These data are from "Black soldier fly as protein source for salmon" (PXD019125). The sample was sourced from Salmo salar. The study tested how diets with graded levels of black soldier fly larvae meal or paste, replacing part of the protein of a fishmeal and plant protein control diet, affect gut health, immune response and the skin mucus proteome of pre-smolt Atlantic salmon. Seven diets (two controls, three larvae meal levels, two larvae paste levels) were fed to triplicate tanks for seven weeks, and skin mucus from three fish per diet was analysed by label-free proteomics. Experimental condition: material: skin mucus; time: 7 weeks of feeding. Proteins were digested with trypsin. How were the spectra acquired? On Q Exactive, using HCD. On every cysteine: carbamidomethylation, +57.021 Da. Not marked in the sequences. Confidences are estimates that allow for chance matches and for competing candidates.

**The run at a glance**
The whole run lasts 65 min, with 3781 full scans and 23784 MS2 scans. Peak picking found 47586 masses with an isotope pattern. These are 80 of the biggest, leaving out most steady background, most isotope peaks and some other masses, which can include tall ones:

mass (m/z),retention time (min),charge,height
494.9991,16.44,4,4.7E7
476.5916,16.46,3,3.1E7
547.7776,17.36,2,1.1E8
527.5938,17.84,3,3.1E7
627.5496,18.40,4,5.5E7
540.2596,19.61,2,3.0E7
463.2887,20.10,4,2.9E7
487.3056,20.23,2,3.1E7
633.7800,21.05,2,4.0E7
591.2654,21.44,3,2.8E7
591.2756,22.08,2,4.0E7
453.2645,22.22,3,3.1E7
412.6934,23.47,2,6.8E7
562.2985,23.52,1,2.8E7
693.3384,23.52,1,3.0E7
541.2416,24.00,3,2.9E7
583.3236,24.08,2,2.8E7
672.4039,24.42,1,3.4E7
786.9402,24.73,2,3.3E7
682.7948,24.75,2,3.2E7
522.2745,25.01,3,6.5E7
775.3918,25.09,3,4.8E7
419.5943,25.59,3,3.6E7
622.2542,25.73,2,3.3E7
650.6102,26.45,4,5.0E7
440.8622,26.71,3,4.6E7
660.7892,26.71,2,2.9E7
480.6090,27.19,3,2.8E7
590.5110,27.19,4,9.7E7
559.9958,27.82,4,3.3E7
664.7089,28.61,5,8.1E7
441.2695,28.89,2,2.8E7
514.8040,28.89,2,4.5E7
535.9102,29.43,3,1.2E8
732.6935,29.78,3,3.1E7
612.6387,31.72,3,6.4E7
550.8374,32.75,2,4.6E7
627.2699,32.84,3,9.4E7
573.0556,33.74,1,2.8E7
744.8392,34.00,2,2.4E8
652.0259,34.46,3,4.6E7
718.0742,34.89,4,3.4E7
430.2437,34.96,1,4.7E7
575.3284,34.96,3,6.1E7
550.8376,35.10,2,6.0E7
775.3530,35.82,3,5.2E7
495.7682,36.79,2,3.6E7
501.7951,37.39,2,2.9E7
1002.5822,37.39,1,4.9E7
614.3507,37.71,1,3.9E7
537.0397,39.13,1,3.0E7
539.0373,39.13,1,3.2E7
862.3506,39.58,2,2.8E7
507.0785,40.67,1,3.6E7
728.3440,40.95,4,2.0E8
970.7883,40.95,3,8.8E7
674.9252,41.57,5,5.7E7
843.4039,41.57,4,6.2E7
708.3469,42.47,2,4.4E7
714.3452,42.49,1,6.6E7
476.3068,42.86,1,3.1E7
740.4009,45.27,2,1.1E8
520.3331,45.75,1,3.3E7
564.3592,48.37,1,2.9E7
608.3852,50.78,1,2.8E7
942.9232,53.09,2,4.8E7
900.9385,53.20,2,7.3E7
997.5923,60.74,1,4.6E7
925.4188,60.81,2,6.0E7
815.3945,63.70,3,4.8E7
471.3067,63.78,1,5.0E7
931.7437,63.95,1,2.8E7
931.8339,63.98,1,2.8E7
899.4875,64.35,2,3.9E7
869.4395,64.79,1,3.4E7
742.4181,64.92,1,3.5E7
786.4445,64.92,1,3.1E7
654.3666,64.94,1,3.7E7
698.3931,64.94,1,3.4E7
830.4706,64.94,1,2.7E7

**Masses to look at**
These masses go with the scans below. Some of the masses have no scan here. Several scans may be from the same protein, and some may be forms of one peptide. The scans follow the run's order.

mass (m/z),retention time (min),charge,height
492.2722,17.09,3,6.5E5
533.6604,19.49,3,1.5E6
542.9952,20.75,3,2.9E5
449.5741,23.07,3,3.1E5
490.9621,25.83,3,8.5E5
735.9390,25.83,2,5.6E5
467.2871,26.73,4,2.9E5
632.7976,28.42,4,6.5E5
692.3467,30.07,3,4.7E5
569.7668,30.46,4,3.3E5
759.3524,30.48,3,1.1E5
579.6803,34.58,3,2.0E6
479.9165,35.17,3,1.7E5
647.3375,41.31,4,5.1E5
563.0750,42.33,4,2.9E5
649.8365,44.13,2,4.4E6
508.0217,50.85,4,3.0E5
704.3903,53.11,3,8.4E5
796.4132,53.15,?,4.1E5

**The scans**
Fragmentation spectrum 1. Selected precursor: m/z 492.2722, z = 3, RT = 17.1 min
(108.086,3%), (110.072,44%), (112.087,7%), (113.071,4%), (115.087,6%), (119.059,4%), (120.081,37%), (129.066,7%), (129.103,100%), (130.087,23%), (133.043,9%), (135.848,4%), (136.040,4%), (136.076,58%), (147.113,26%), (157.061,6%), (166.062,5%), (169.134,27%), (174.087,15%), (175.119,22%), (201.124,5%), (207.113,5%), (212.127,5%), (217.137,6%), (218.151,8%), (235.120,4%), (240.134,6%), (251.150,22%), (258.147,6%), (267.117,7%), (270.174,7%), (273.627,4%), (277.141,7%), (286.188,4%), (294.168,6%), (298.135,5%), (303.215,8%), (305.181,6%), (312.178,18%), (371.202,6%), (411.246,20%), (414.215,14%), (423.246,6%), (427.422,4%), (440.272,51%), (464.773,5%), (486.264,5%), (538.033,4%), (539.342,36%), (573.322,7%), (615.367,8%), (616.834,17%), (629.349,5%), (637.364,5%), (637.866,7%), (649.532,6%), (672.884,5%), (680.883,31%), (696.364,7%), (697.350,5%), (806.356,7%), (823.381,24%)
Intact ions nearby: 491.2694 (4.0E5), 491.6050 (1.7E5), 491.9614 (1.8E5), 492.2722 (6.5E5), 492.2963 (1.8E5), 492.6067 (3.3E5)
What it could be:
  NSFRFNGLVHRK	near certain
Peak assignments:
ion	m/z
y1	147.11
y2	303.22
y3	440.27
y4	539.34
y4(2+)	270.17
y10(2+)	637.36
y11(2+)	680.88
b7	823.38
y1-H2O	129.10
y1-NH3	130.09
y2-NH3	286.19
y3-NH3	423.25
y3-NH3(2+)	212.13
b7-NH3	806.36
a2	174.09
precursor-H2O(3+)	486.26
int HR	294.17
imm. H	110.07
imm. R-NH3	112.09
imm. F	120.08
y10(2+)+i	637.87

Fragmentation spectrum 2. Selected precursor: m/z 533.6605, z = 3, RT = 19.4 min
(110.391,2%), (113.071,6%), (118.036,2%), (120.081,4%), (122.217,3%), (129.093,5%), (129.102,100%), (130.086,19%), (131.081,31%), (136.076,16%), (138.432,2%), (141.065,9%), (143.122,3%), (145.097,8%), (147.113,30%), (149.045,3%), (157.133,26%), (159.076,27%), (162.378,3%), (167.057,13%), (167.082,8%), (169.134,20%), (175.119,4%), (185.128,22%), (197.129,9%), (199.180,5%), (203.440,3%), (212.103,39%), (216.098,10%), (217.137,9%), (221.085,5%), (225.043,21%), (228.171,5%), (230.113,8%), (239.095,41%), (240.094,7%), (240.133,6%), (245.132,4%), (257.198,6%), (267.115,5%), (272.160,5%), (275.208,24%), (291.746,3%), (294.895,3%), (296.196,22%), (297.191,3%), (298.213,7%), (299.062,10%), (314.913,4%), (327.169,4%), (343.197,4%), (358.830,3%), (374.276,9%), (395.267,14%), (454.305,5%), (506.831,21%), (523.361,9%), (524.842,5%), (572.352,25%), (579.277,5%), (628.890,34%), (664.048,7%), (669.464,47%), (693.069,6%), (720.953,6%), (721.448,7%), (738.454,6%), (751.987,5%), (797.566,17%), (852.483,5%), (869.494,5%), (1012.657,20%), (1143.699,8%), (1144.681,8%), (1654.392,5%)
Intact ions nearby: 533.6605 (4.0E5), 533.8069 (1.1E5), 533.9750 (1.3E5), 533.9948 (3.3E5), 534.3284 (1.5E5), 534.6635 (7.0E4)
What it could be:
  ASAILMSQKPVVVKK	near certain
Peak assignments:
ion	m/z
y1	147.11
y2	275.21
y3	374.28
y6	669.46
y7	797.57
y9	1012.66
y9(2+)	506.83
y10	1143.70
y10(2+)	572.35
y11(2+)	628.89
y13(2+)	720.95
b2	159.08
b3	230.11
b4	343.20
y1-H2O	129.10
y1-NH3	130.09
y2-H2O	257.20
b2-H2O	141.07
b3-H2O	212.10
a2	131.08
int AI-CO	157.13
int PV-CO	169.13
int AI	185.13
int PV	197.13
int SQ	216.10
int LM-CO	217.14
int VK	228.17
int LM	245.13
int SAI	272.16
int PVV	296.20
int AIL	298.21
int PVVV	395.27
int PVVVK	523.36
y13(2+)+i	721.45

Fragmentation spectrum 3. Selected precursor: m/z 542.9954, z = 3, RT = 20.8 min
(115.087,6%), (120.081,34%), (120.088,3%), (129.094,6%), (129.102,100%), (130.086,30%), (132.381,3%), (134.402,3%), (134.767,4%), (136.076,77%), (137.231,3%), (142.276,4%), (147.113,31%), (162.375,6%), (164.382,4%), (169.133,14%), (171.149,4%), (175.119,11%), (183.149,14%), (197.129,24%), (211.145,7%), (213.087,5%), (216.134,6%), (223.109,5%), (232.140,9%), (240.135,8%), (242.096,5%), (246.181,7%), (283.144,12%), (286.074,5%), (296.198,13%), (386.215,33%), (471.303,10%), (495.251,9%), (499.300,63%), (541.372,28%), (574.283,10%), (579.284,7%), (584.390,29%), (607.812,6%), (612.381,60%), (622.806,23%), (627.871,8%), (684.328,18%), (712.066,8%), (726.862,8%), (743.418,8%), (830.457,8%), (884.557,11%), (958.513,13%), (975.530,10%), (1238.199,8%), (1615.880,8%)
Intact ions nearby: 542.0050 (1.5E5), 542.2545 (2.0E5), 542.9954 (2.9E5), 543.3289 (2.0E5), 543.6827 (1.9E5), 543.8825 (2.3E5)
What it could be:
  RASAILMSQKPVVVK	near certain
Peak assignments:
ion	m/z
y1	147.11
y2	246.18
y5	541.37
y8	884.56
b4	386.22
b5	499.30
b6	612.38
b7	743.42
b8	830.46
b9	958.51
y1-H2O	129.10
y1-NH3	130.09
a5	471.30
a6	584.39
int PVV	296.20

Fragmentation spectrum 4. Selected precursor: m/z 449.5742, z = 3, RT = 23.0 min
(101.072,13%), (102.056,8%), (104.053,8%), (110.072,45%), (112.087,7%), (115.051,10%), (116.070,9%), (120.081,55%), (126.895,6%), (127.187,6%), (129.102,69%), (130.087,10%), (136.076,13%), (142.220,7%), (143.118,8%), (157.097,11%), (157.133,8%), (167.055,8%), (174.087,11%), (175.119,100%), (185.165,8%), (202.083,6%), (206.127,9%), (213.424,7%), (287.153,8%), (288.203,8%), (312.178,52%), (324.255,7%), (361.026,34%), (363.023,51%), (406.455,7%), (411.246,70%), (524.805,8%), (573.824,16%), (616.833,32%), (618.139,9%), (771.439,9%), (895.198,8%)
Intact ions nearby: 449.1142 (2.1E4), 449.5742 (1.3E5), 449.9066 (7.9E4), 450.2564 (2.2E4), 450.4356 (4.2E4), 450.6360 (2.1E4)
Compared with scan 1, this peptide measures about 128.09 Da lighter. Moved by the same mass, divided by the ion's charge: scan 1's y2 to 175.12 (y1 here), y3 to 312.18 (y2 here), y4 to 411.25 (y3 here), y4(2+) to 206.13 (y3(2+) here), y11(2+) to 616.83 (y10(2+) here).
What it could be:
  NSFRFNGLVHR	near certain
Peak assignments:
ion	m/z
y1	175.12
y2	312.18
y3	411.25
y3(2+)	206.13
y10(2+)	616.83
b2	202.08
a2	174.09
imm. H	110.07
imm. R-NH3	112.09
imm. F	120.08

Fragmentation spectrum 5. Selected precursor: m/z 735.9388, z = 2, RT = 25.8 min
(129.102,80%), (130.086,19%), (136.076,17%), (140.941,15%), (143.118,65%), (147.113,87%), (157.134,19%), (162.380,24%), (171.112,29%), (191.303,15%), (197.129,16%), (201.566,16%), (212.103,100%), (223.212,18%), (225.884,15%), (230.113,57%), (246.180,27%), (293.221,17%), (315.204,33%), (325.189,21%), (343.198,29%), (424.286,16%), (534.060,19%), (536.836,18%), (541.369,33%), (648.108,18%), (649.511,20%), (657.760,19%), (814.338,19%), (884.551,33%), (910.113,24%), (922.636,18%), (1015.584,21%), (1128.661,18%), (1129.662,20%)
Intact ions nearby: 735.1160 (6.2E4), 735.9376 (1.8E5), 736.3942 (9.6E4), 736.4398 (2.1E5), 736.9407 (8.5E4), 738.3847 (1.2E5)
Relative to scan 2, the neutral mass is about 128.10 Da lighter. Shared peaks include that scan's b3, b4 and y1. Moved by the same mass: that scan's y3 to 246.18 (y2 here), y6 to 541.37 (y5 here), y9 to 884.55 (y8 here), y10 to 1015.58 (y9 here).
What it could be:
  ASAILMSQKPVVVK	near certain
Peak assignments:
ion	m/z
y1	147.11
y2	246.18
y5	541.37
y8	884.55
y9	1015.58
y10	1128.66
b3	230.11
b4	343.20
y1-H2O	129.10
y1-NH3	130.09
b3-H2O	212.10
b4-H2O	325.19
a4	315.20
int PV	197.13
y10+i	1129.66

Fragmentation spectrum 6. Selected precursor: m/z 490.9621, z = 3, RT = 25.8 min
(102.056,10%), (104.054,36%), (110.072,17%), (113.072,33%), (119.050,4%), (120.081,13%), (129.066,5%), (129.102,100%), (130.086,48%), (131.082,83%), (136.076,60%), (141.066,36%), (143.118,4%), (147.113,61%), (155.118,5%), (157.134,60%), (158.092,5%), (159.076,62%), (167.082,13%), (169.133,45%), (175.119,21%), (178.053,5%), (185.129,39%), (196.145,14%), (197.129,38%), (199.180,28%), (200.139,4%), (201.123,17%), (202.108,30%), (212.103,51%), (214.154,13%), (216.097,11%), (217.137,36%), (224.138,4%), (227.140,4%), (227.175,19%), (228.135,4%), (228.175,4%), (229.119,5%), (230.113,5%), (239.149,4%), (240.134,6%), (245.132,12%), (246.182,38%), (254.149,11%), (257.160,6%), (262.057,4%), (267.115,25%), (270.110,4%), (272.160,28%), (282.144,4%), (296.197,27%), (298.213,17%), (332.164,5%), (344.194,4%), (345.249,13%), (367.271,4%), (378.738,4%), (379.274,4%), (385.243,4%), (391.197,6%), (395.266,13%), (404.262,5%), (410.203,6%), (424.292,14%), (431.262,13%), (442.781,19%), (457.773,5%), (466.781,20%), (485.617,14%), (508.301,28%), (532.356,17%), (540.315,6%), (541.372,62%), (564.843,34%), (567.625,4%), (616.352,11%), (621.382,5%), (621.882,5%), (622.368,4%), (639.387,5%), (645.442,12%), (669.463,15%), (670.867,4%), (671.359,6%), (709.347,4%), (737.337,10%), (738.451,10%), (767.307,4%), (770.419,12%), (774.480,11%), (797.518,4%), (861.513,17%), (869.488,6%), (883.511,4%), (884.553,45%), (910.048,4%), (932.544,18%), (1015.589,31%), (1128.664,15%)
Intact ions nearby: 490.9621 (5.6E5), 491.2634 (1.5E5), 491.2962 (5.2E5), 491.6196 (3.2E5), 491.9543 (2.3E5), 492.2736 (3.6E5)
Same neutral mass as scan 5, in a different charge state and at about the same time. Recurring here: scan 5's b3, y1, y2, y5, y8 and y9.
What it could be:
  ASAILMSQKPVVVK	near certain
Peak assignments:
ion	m/z
y1	147.11
y2	246.18
y3	345.25
y5	541.37
y6	669.46
y7	797.52
y8	884.55
y8(2+)	442.78
y9	1015.59
y9(2+)	508.30
y10(2+)	564.84
y11(2+)	621.38
b2	159.08
b3	230.11
y1-H2O	129.10
y1-NH3	130.09
b2-H2O	141.07
b3-H2O	212.10
a2	131.08
int SAI-H2O	254.15
int SAI	272.16
int PVV	296.20
int AIL	298.21
int LMS	332.16
int SQK	344.19
int SAIL	385.24
int PVVV	395.27
int KPVV	424.29
imm. M	104.05
y11(2+)+i	621.88

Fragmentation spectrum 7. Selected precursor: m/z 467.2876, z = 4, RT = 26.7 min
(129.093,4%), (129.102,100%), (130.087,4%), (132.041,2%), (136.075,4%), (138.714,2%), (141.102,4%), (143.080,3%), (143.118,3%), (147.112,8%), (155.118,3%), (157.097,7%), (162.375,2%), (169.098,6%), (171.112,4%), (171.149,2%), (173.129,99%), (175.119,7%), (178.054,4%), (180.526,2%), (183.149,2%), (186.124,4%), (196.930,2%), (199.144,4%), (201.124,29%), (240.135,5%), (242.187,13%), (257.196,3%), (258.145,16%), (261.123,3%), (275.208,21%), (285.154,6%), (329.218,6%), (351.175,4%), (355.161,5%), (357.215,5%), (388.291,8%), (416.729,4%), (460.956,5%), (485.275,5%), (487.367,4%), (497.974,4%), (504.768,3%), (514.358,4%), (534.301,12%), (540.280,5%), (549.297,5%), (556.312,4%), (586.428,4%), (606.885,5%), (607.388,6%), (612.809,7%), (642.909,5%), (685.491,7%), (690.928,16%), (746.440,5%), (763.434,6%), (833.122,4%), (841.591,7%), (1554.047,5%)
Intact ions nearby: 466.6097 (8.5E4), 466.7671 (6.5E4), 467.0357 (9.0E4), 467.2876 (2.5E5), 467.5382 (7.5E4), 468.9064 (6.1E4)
What it could be:
  TVGVQPAADGKGVVVVLKK selected as M+1	near certain
Peak assignments:
ion	m/z
y1	147.11
y2	275.21
y3	388.29
y4	487.37
y5	586.43
y6	685.49
y8	841.59
y12(2+)	606.89
y14(2+)	690.93
y14(3+)	460.96
b2	201.12
b3	258.15
b4	357.22
b5	485.28
y1-H2O	129.10
y1-NH3	130.09
y2-H2O	257.20
y15-NH3(2+)	746.44
b3-H2O	240.14
a2	173.13
a4	329.22
int PA-CO	141.10
int AA	143.08
int VG	157.10
int PA	169.10
int VV-CO	171.15
int GK	186.12
int VV	199.14
int LK	242.19
int GVQ	285.15
int PAAD	355.16
int PAADGK	540.28
y12(2+)+i	607.39

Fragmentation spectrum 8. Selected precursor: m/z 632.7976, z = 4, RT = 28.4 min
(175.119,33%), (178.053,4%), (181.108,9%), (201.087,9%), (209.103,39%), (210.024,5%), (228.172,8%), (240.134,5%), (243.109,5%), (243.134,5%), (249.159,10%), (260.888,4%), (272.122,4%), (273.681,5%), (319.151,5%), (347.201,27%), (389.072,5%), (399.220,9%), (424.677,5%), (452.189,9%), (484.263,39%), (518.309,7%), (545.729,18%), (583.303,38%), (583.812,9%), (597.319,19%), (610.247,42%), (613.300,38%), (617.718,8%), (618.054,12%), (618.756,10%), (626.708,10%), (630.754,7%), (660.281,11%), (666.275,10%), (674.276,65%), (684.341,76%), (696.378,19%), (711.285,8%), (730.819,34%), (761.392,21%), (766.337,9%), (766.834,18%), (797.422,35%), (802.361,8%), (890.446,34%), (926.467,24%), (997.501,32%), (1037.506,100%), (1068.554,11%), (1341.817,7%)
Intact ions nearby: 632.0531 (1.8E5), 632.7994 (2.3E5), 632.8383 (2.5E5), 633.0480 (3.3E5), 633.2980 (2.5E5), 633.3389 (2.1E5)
What it could be:
  HAQDQMHNQEQLAAELAEHTAR	near certain
Peak assignments:
ion	m/z
y1	175.12
y3	347.20
y4	484.26
y5	613.30
y6	684.34
y7	797.42
y7(2+)	399.22
y8	926.47
y9	997.50
y10	1068.55
b2	209.10
b4	452.19
b6	711.29
b7(2+)	424.68
b9(2+)	545.73
b10(2+)	610.25
b11(2+)	674.28
b12(2+)	730.82
b13(2+)	766.34
b3-H2O	319.15
a2	181.11
int AE	201.09
int NQ	243.11
int EL	243.13
int AAE	272.12

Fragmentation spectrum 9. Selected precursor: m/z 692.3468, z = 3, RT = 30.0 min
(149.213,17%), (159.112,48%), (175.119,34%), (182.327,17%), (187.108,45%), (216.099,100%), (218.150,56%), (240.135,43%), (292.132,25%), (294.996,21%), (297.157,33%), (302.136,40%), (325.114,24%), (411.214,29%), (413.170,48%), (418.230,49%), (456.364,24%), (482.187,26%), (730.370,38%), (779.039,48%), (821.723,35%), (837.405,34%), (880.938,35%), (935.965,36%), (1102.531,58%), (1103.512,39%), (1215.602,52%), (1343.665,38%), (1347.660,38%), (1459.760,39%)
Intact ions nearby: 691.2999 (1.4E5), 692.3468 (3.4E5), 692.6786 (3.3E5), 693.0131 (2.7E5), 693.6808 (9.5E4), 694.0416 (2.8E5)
What it could be:
  VSQSDVLMLHQQYQAEKA	very likely
Peak assignments:
ion	m/z
y2	218.15
y4	418.23
y7	837.41
y9	1102.53
y10	1215.60
y12	1459.76
y12(2+)	730.37
y15(2+)	880.94
b2	187.11
y16-H2O(2+)	935.97
b3-H2O	297.16
a2	159.11
int SQ	216.10
int SDV	302.14

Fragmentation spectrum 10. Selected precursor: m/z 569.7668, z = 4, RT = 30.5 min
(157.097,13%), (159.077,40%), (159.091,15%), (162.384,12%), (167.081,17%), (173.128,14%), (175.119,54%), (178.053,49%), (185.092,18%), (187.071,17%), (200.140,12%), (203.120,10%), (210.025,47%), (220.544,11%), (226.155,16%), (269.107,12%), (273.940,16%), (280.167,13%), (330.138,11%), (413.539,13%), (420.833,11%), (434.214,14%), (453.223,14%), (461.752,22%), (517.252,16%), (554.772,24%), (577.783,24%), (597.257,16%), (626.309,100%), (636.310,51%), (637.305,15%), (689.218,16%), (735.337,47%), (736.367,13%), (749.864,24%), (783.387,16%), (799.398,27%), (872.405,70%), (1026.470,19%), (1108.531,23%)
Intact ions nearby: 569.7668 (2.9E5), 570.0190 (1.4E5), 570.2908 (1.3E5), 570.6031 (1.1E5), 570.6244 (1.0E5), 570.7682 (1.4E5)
What it could be:
  DAYSGGQVNLYHVHSEGWTR	very likely
Peak assignments:
ion	m/z
y1	175.12
y6	735.34
y7	872.41
y9	1108.53
y9(2+)	554.77
y10(2+)	636.31
y12(2+)	749.86
y13(2+)	799.40
b2	187.07
a2	159.08
imm. W	159.09

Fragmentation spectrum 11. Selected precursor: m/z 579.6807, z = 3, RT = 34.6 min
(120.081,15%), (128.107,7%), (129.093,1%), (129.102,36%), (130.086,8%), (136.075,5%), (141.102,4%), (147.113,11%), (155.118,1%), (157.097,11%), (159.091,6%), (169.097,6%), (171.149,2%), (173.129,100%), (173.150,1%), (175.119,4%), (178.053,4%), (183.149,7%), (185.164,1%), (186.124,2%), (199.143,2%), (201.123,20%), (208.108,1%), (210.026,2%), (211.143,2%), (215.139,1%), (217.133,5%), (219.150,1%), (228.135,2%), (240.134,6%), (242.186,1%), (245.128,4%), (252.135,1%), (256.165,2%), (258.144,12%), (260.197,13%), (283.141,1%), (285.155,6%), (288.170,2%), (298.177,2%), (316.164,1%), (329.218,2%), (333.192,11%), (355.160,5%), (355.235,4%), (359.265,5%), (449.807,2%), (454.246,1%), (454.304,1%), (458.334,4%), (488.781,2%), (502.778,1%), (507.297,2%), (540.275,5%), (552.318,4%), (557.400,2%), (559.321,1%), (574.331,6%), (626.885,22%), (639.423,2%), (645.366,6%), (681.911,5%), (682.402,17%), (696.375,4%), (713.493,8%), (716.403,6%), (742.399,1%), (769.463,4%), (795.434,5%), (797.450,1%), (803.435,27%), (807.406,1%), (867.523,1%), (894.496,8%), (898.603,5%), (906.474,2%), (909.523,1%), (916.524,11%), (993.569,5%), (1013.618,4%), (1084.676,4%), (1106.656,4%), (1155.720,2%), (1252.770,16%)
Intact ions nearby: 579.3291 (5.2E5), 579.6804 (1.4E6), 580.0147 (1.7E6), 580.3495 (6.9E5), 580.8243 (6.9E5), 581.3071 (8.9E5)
What it could be:
  TVGVQPAADGKGVVVVLK	near certain
Peak assignments:
ion	m/z
y1	147.11
y2	260.20
y3	359.27
y4	458.33
y5	557.40
y7	713.49
y9	898.60
y9(2+)	449.81
y11	1084.68
y12	1155.72
y13	1252.77
y13(2+)	626.89
b2	201.12
b3	258.14
y1-H2O	129.10
y1-NH3	130.09
y2-H2O	242.19
y14-H2O(2+)	681.91
y14-NH3(2+)	682.40
b3-H2O	240.13
a2	173.13
int PA-CO	141.10
int VG	157.10
int PA	169.10
int VV-CO	171.15
int GK	186.12
int VV	199.14
int VQ	228.14
int VGV	256.17
int GVQ	285.16
int PAAD	355.16
int GVVV	355.24
int PAADGK	540.28

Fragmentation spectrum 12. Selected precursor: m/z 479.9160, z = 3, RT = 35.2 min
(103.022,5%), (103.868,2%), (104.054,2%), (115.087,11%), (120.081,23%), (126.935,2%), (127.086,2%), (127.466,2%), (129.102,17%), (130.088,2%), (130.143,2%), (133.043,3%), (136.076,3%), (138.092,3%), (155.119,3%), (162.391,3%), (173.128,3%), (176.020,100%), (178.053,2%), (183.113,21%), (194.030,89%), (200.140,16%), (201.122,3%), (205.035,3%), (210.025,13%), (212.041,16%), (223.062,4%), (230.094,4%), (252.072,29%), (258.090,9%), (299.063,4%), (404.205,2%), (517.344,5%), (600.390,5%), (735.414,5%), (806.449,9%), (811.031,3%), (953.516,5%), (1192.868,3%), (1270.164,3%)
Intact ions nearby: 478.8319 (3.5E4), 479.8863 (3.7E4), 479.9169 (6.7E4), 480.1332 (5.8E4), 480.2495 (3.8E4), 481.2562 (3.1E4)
What it could be:
  QVPCFASMLTRK	very likely
Peak assignments:
ion	m/z
y4	517.34
y6	735.41
y7	806.45
y8	953.52
y10(3+)	404.21
y1-H2O	129.10
y1-NH3	130.09
a2	200.14
imm. M	104.05
imm. F	120.08
imm. C(cam)	133.04

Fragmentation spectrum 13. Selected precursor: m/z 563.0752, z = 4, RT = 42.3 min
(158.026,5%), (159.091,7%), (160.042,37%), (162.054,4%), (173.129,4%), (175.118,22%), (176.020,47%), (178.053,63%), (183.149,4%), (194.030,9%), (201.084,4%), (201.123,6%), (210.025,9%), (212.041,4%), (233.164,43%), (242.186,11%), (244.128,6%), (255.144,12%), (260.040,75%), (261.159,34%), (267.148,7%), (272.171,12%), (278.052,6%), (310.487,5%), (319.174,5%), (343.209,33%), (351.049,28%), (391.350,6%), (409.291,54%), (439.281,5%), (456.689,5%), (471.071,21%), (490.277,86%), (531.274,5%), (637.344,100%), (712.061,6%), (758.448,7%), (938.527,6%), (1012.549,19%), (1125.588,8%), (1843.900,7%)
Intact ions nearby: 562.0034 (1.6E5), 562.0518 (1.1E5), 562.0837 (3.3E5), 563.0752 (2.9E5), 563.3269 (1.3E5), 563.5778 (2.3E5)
What it could be:
  FIIKPIDKKAPDFVFFAPR	very likely
Peak assignments:
ion	m/z
y1	175.12
y2	272.17
y3	343.21
y4	490.28
y5	637.34
y5(2+)	319.17
y16(2+)	938.53
b2	261.16
y2-NH3	255.14
a2	233.16
int IK	242.19
int DK	244.13

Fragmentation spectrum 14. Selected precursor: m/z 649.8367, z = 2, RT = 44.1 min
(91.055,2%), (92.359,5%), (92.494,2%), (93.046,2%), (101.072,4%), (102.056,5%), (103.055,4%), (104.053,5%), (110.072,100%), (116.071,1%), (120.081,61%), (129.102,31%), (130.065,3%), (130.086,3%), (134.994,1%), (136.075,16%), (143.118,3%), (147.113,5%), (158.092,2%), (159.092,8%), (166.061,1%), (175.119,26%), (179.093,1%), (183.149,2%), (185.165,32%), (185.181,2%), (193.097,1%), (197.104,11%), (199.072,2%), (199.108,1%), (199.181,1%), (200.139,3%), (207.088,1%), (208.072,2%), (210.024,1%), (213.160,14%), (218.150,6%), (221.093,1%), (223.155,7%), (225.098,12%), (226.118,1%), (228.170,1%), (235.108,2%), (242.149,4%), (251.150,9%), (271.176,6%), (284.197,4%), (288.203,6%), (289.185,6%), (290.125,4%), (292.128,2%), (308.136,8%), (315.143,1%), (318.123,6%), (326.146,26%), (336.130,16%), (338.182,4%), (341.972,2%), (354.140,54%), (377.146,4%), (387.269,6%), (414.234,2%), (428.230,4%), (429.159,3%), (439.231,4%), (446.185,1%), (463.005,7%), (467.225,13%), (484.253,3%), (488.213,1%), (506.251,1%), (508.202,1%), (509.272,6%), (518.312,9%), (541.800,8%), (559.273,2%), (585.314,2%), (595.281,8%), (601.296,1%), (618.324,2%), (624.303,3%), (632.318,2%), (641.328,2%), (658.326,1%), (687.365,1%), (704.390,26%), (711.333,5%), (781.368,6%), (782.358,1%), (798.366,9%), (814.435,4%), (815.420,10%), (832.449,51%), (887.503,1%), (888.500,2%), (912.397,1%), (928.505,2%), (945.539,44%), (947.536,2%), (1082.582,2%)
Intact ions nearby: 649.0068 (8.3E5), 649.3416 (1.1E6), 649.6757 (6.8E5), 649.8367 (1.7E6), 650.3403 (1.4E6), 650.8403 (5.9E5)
What it could be:
  (ac)-SSHLQWMVIR	near certain
Peak assignments:
ion	m/z
y1	175.12
y2	288.20
y3	387.27
y4	518.31
y5	704.39
y6	832.45
y7	945.54
y8	1082.58
y8(2+)	541.80
y9(2+)	585.31
b3	354.14
b4	467.23
b5	595.28
b6	781.37
b7	912.40
y1-NH3	158.09
y2-NH3	271.18
y5-NH3	687.37
y6-NH3	815.42
y7-NH3	928.51
b2-H2O	199.07
b3-H2O	336.13
a1	102.06
a3	326.15
a4	439.23
precursor-NH3(2+)	641.33
int SH-CO	197.10
int SH-H2O	207.09
int HL-CO	223.16
int SH	225.10
int LQ	242.15
int HL	251.15
int QW	315.14
int SHL	338.18
int LQW	428.23
int QWM	446.19
int LQWM	559.27
imm. Q	101.07
imm. M	104.05
imm. H	110.07
imm. W	159.09
Further peaks fit a co-eluting peptide: LVAVKDFNLFSSDGYAAK (3+, m/z 649.01): y1 147.11, b2 213.16, y2 218.15, b3 284.20, y3 289.19, y5 509.27, y7 711.33, y8 798.37, b8 887.50

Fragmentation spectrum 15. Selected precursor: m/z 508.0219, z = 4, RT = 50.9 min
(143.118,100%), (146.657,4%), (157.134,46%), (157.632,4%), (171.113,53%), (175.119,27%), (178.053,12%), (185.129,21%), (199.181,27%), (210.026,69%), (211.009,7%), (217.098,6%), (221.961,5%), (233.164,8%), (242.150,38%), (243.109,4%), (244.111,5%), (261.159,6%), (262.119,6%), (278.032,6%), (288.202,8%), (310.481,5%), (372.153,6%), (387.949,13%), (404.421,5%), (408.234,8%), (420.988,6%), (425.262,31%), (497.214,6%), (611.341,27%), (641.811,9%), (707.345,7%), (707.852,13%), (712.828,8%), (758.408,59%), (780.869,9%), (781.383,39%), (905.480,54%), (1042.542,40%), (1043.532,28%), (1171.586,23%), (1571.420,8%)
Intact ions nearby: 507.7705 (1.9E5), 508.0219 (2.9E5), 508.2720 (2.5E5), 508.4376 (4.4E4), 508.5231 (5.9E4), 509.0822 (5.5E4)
What it could be:
  GLALIFNQEHFFWHLR selected as M+1	near certain
Peak assignments:
ion	m/z
y1	175.12
y2	288.20
y3	425.26
y4	611.34
y5	758.41
y6	905.48
y7	1042.54
y8	1171.59
y10(2+)	707.35
b2	171.11
b3	242.15
y3-NH3	408.23
y9-NH3(2+)	641.81
a2	143.12
int LA-CO	157.13
int LA	185.13
int IF-CO	233.16
int NQ	243.11
int IF	261.16
int FN	262.12
int NQE	372.15
y10(2+)+i	707.85

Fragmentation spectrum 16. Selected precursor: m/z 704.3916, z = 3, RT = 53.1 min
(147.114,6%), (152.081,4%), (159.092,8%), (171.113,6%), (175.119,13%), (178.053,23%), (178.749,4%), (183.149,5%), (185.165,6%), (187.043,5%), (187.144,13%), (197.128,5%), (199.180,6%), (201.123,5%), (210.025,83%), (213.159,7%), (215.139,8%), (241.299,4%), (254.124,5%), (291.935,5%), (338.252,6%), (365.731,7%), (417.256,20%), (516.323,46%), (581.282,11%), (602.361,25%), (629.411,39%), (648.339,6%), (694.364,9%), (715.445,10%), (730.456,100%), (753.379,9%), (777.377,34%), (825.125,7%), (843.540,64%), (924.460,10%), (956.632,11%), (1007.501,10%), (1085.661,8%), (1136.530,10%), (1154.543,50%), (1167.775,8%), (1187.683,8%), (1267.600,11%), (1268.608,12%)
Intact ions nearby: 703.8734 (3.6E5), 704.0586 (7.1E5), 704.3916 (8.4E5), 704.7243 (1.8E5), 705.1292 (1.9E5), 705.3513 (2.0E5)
What it could be:
  KFGDSLEFTELLTLVNRK selected as M+1	near certain
Peak assignments:
ion	m/z
y1	147.11
y3	417.26
y4	516.32
y5	629.41
y6	730.46
y6(2+)	365.73
y7	843.54
y8	956.63
y9	1085.66
b6	648.34
b7	777.38
b8	924.46
b10	1154.54
b11	1267.60
b9-H2O	1007.50
b10-H2O	1136.53
int LV-CO	185.17
int LT-CO	187.14
int LT-H2O	197.13
int SL	201.12
int LV	213.16
int LT	215.14
b11+i	1268.61

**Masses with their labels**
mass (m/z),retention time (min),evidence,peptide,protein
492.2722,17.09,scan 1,NSFRFNGLVHRK,rpl28
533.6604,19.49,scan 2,ASAILMSQKPVVVKK,rpl28
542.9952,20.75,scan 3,RASAILMSQKPVVVK,rpl28
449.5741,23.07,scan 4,NSFRFNGLVHR,rpl28
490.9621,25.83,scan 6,ASAILMSQKPVVVK,rpl28
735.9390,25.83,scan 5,ASAILMSQKPVVVK,rpl28
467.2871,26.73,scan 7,TVGVQPAADGKGVVVVLKK selected as M+1,rpl28
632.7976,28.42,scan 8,HAQDQMHNQEQLAAELAEHTAR,ezrb
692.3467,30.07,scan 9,VSQSDVLMLHQQYQAEKA,PSB5
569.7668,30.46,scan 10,DAYSGGQVNLYHVHSEGWTR,PSB5
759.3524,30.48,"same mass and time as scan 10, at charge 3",DAYSGGQVNLYHVHSEGWTR,PSB5
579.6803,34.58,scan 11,TVGVQPAADGKGVVVVLK,rpl28
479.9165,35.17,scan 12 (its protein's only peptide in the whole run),QVPCFASMLTRK,Caspase-6 (A0A1S3SLB2) (rests on one peptide)
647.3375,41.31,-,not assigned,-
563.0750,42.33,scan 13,FIIKPIDKKAPDFVFFAPR,ezrb
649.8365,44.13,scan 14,(ac)-SSHLQWMVIR,rpl28
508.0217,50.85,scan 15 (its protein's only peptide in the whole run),GLALIFNQEHFFWHLR selected as M+1,Caspase-6 (A0A1S3SLB2) (rests on one peptide)
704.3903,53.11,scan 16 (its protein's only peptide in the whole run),KFGDSLEFTELLTLVNRK selected as M+1,Caspase-6 (A0A1S3SLB2) (rests on one peptide)
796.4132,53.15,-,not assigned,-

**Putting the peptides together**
- Scans 1, 2, 3, 4, 5, 6, 7, 11 and 14: 8 peptides of Large ribosomal subunit protein eL28 (rpl28, A0ABM3F5H5). These scans cover residues 8-17, 42-72 and 119-134 of its 143 residues.
- Scans 8 and 13: 2 peptides of Ezrin b (ezrb, A0A1S3M923). These scans cover residues 255-273 and 406-427 of its 593 residues.
- Scans 9 and 10: 2 peptides of Proteasome subunit beta (PSB5, B9ENB8). These scans cover residues 233-270 of its 270 residues.
- Scans 12, 15 and 16: 3 peptides of Caspase-6 (LOC106610344, A0A1S3SLB2). These scans cover residues 57-72, 247-264 and 283-294 of its 302 residues.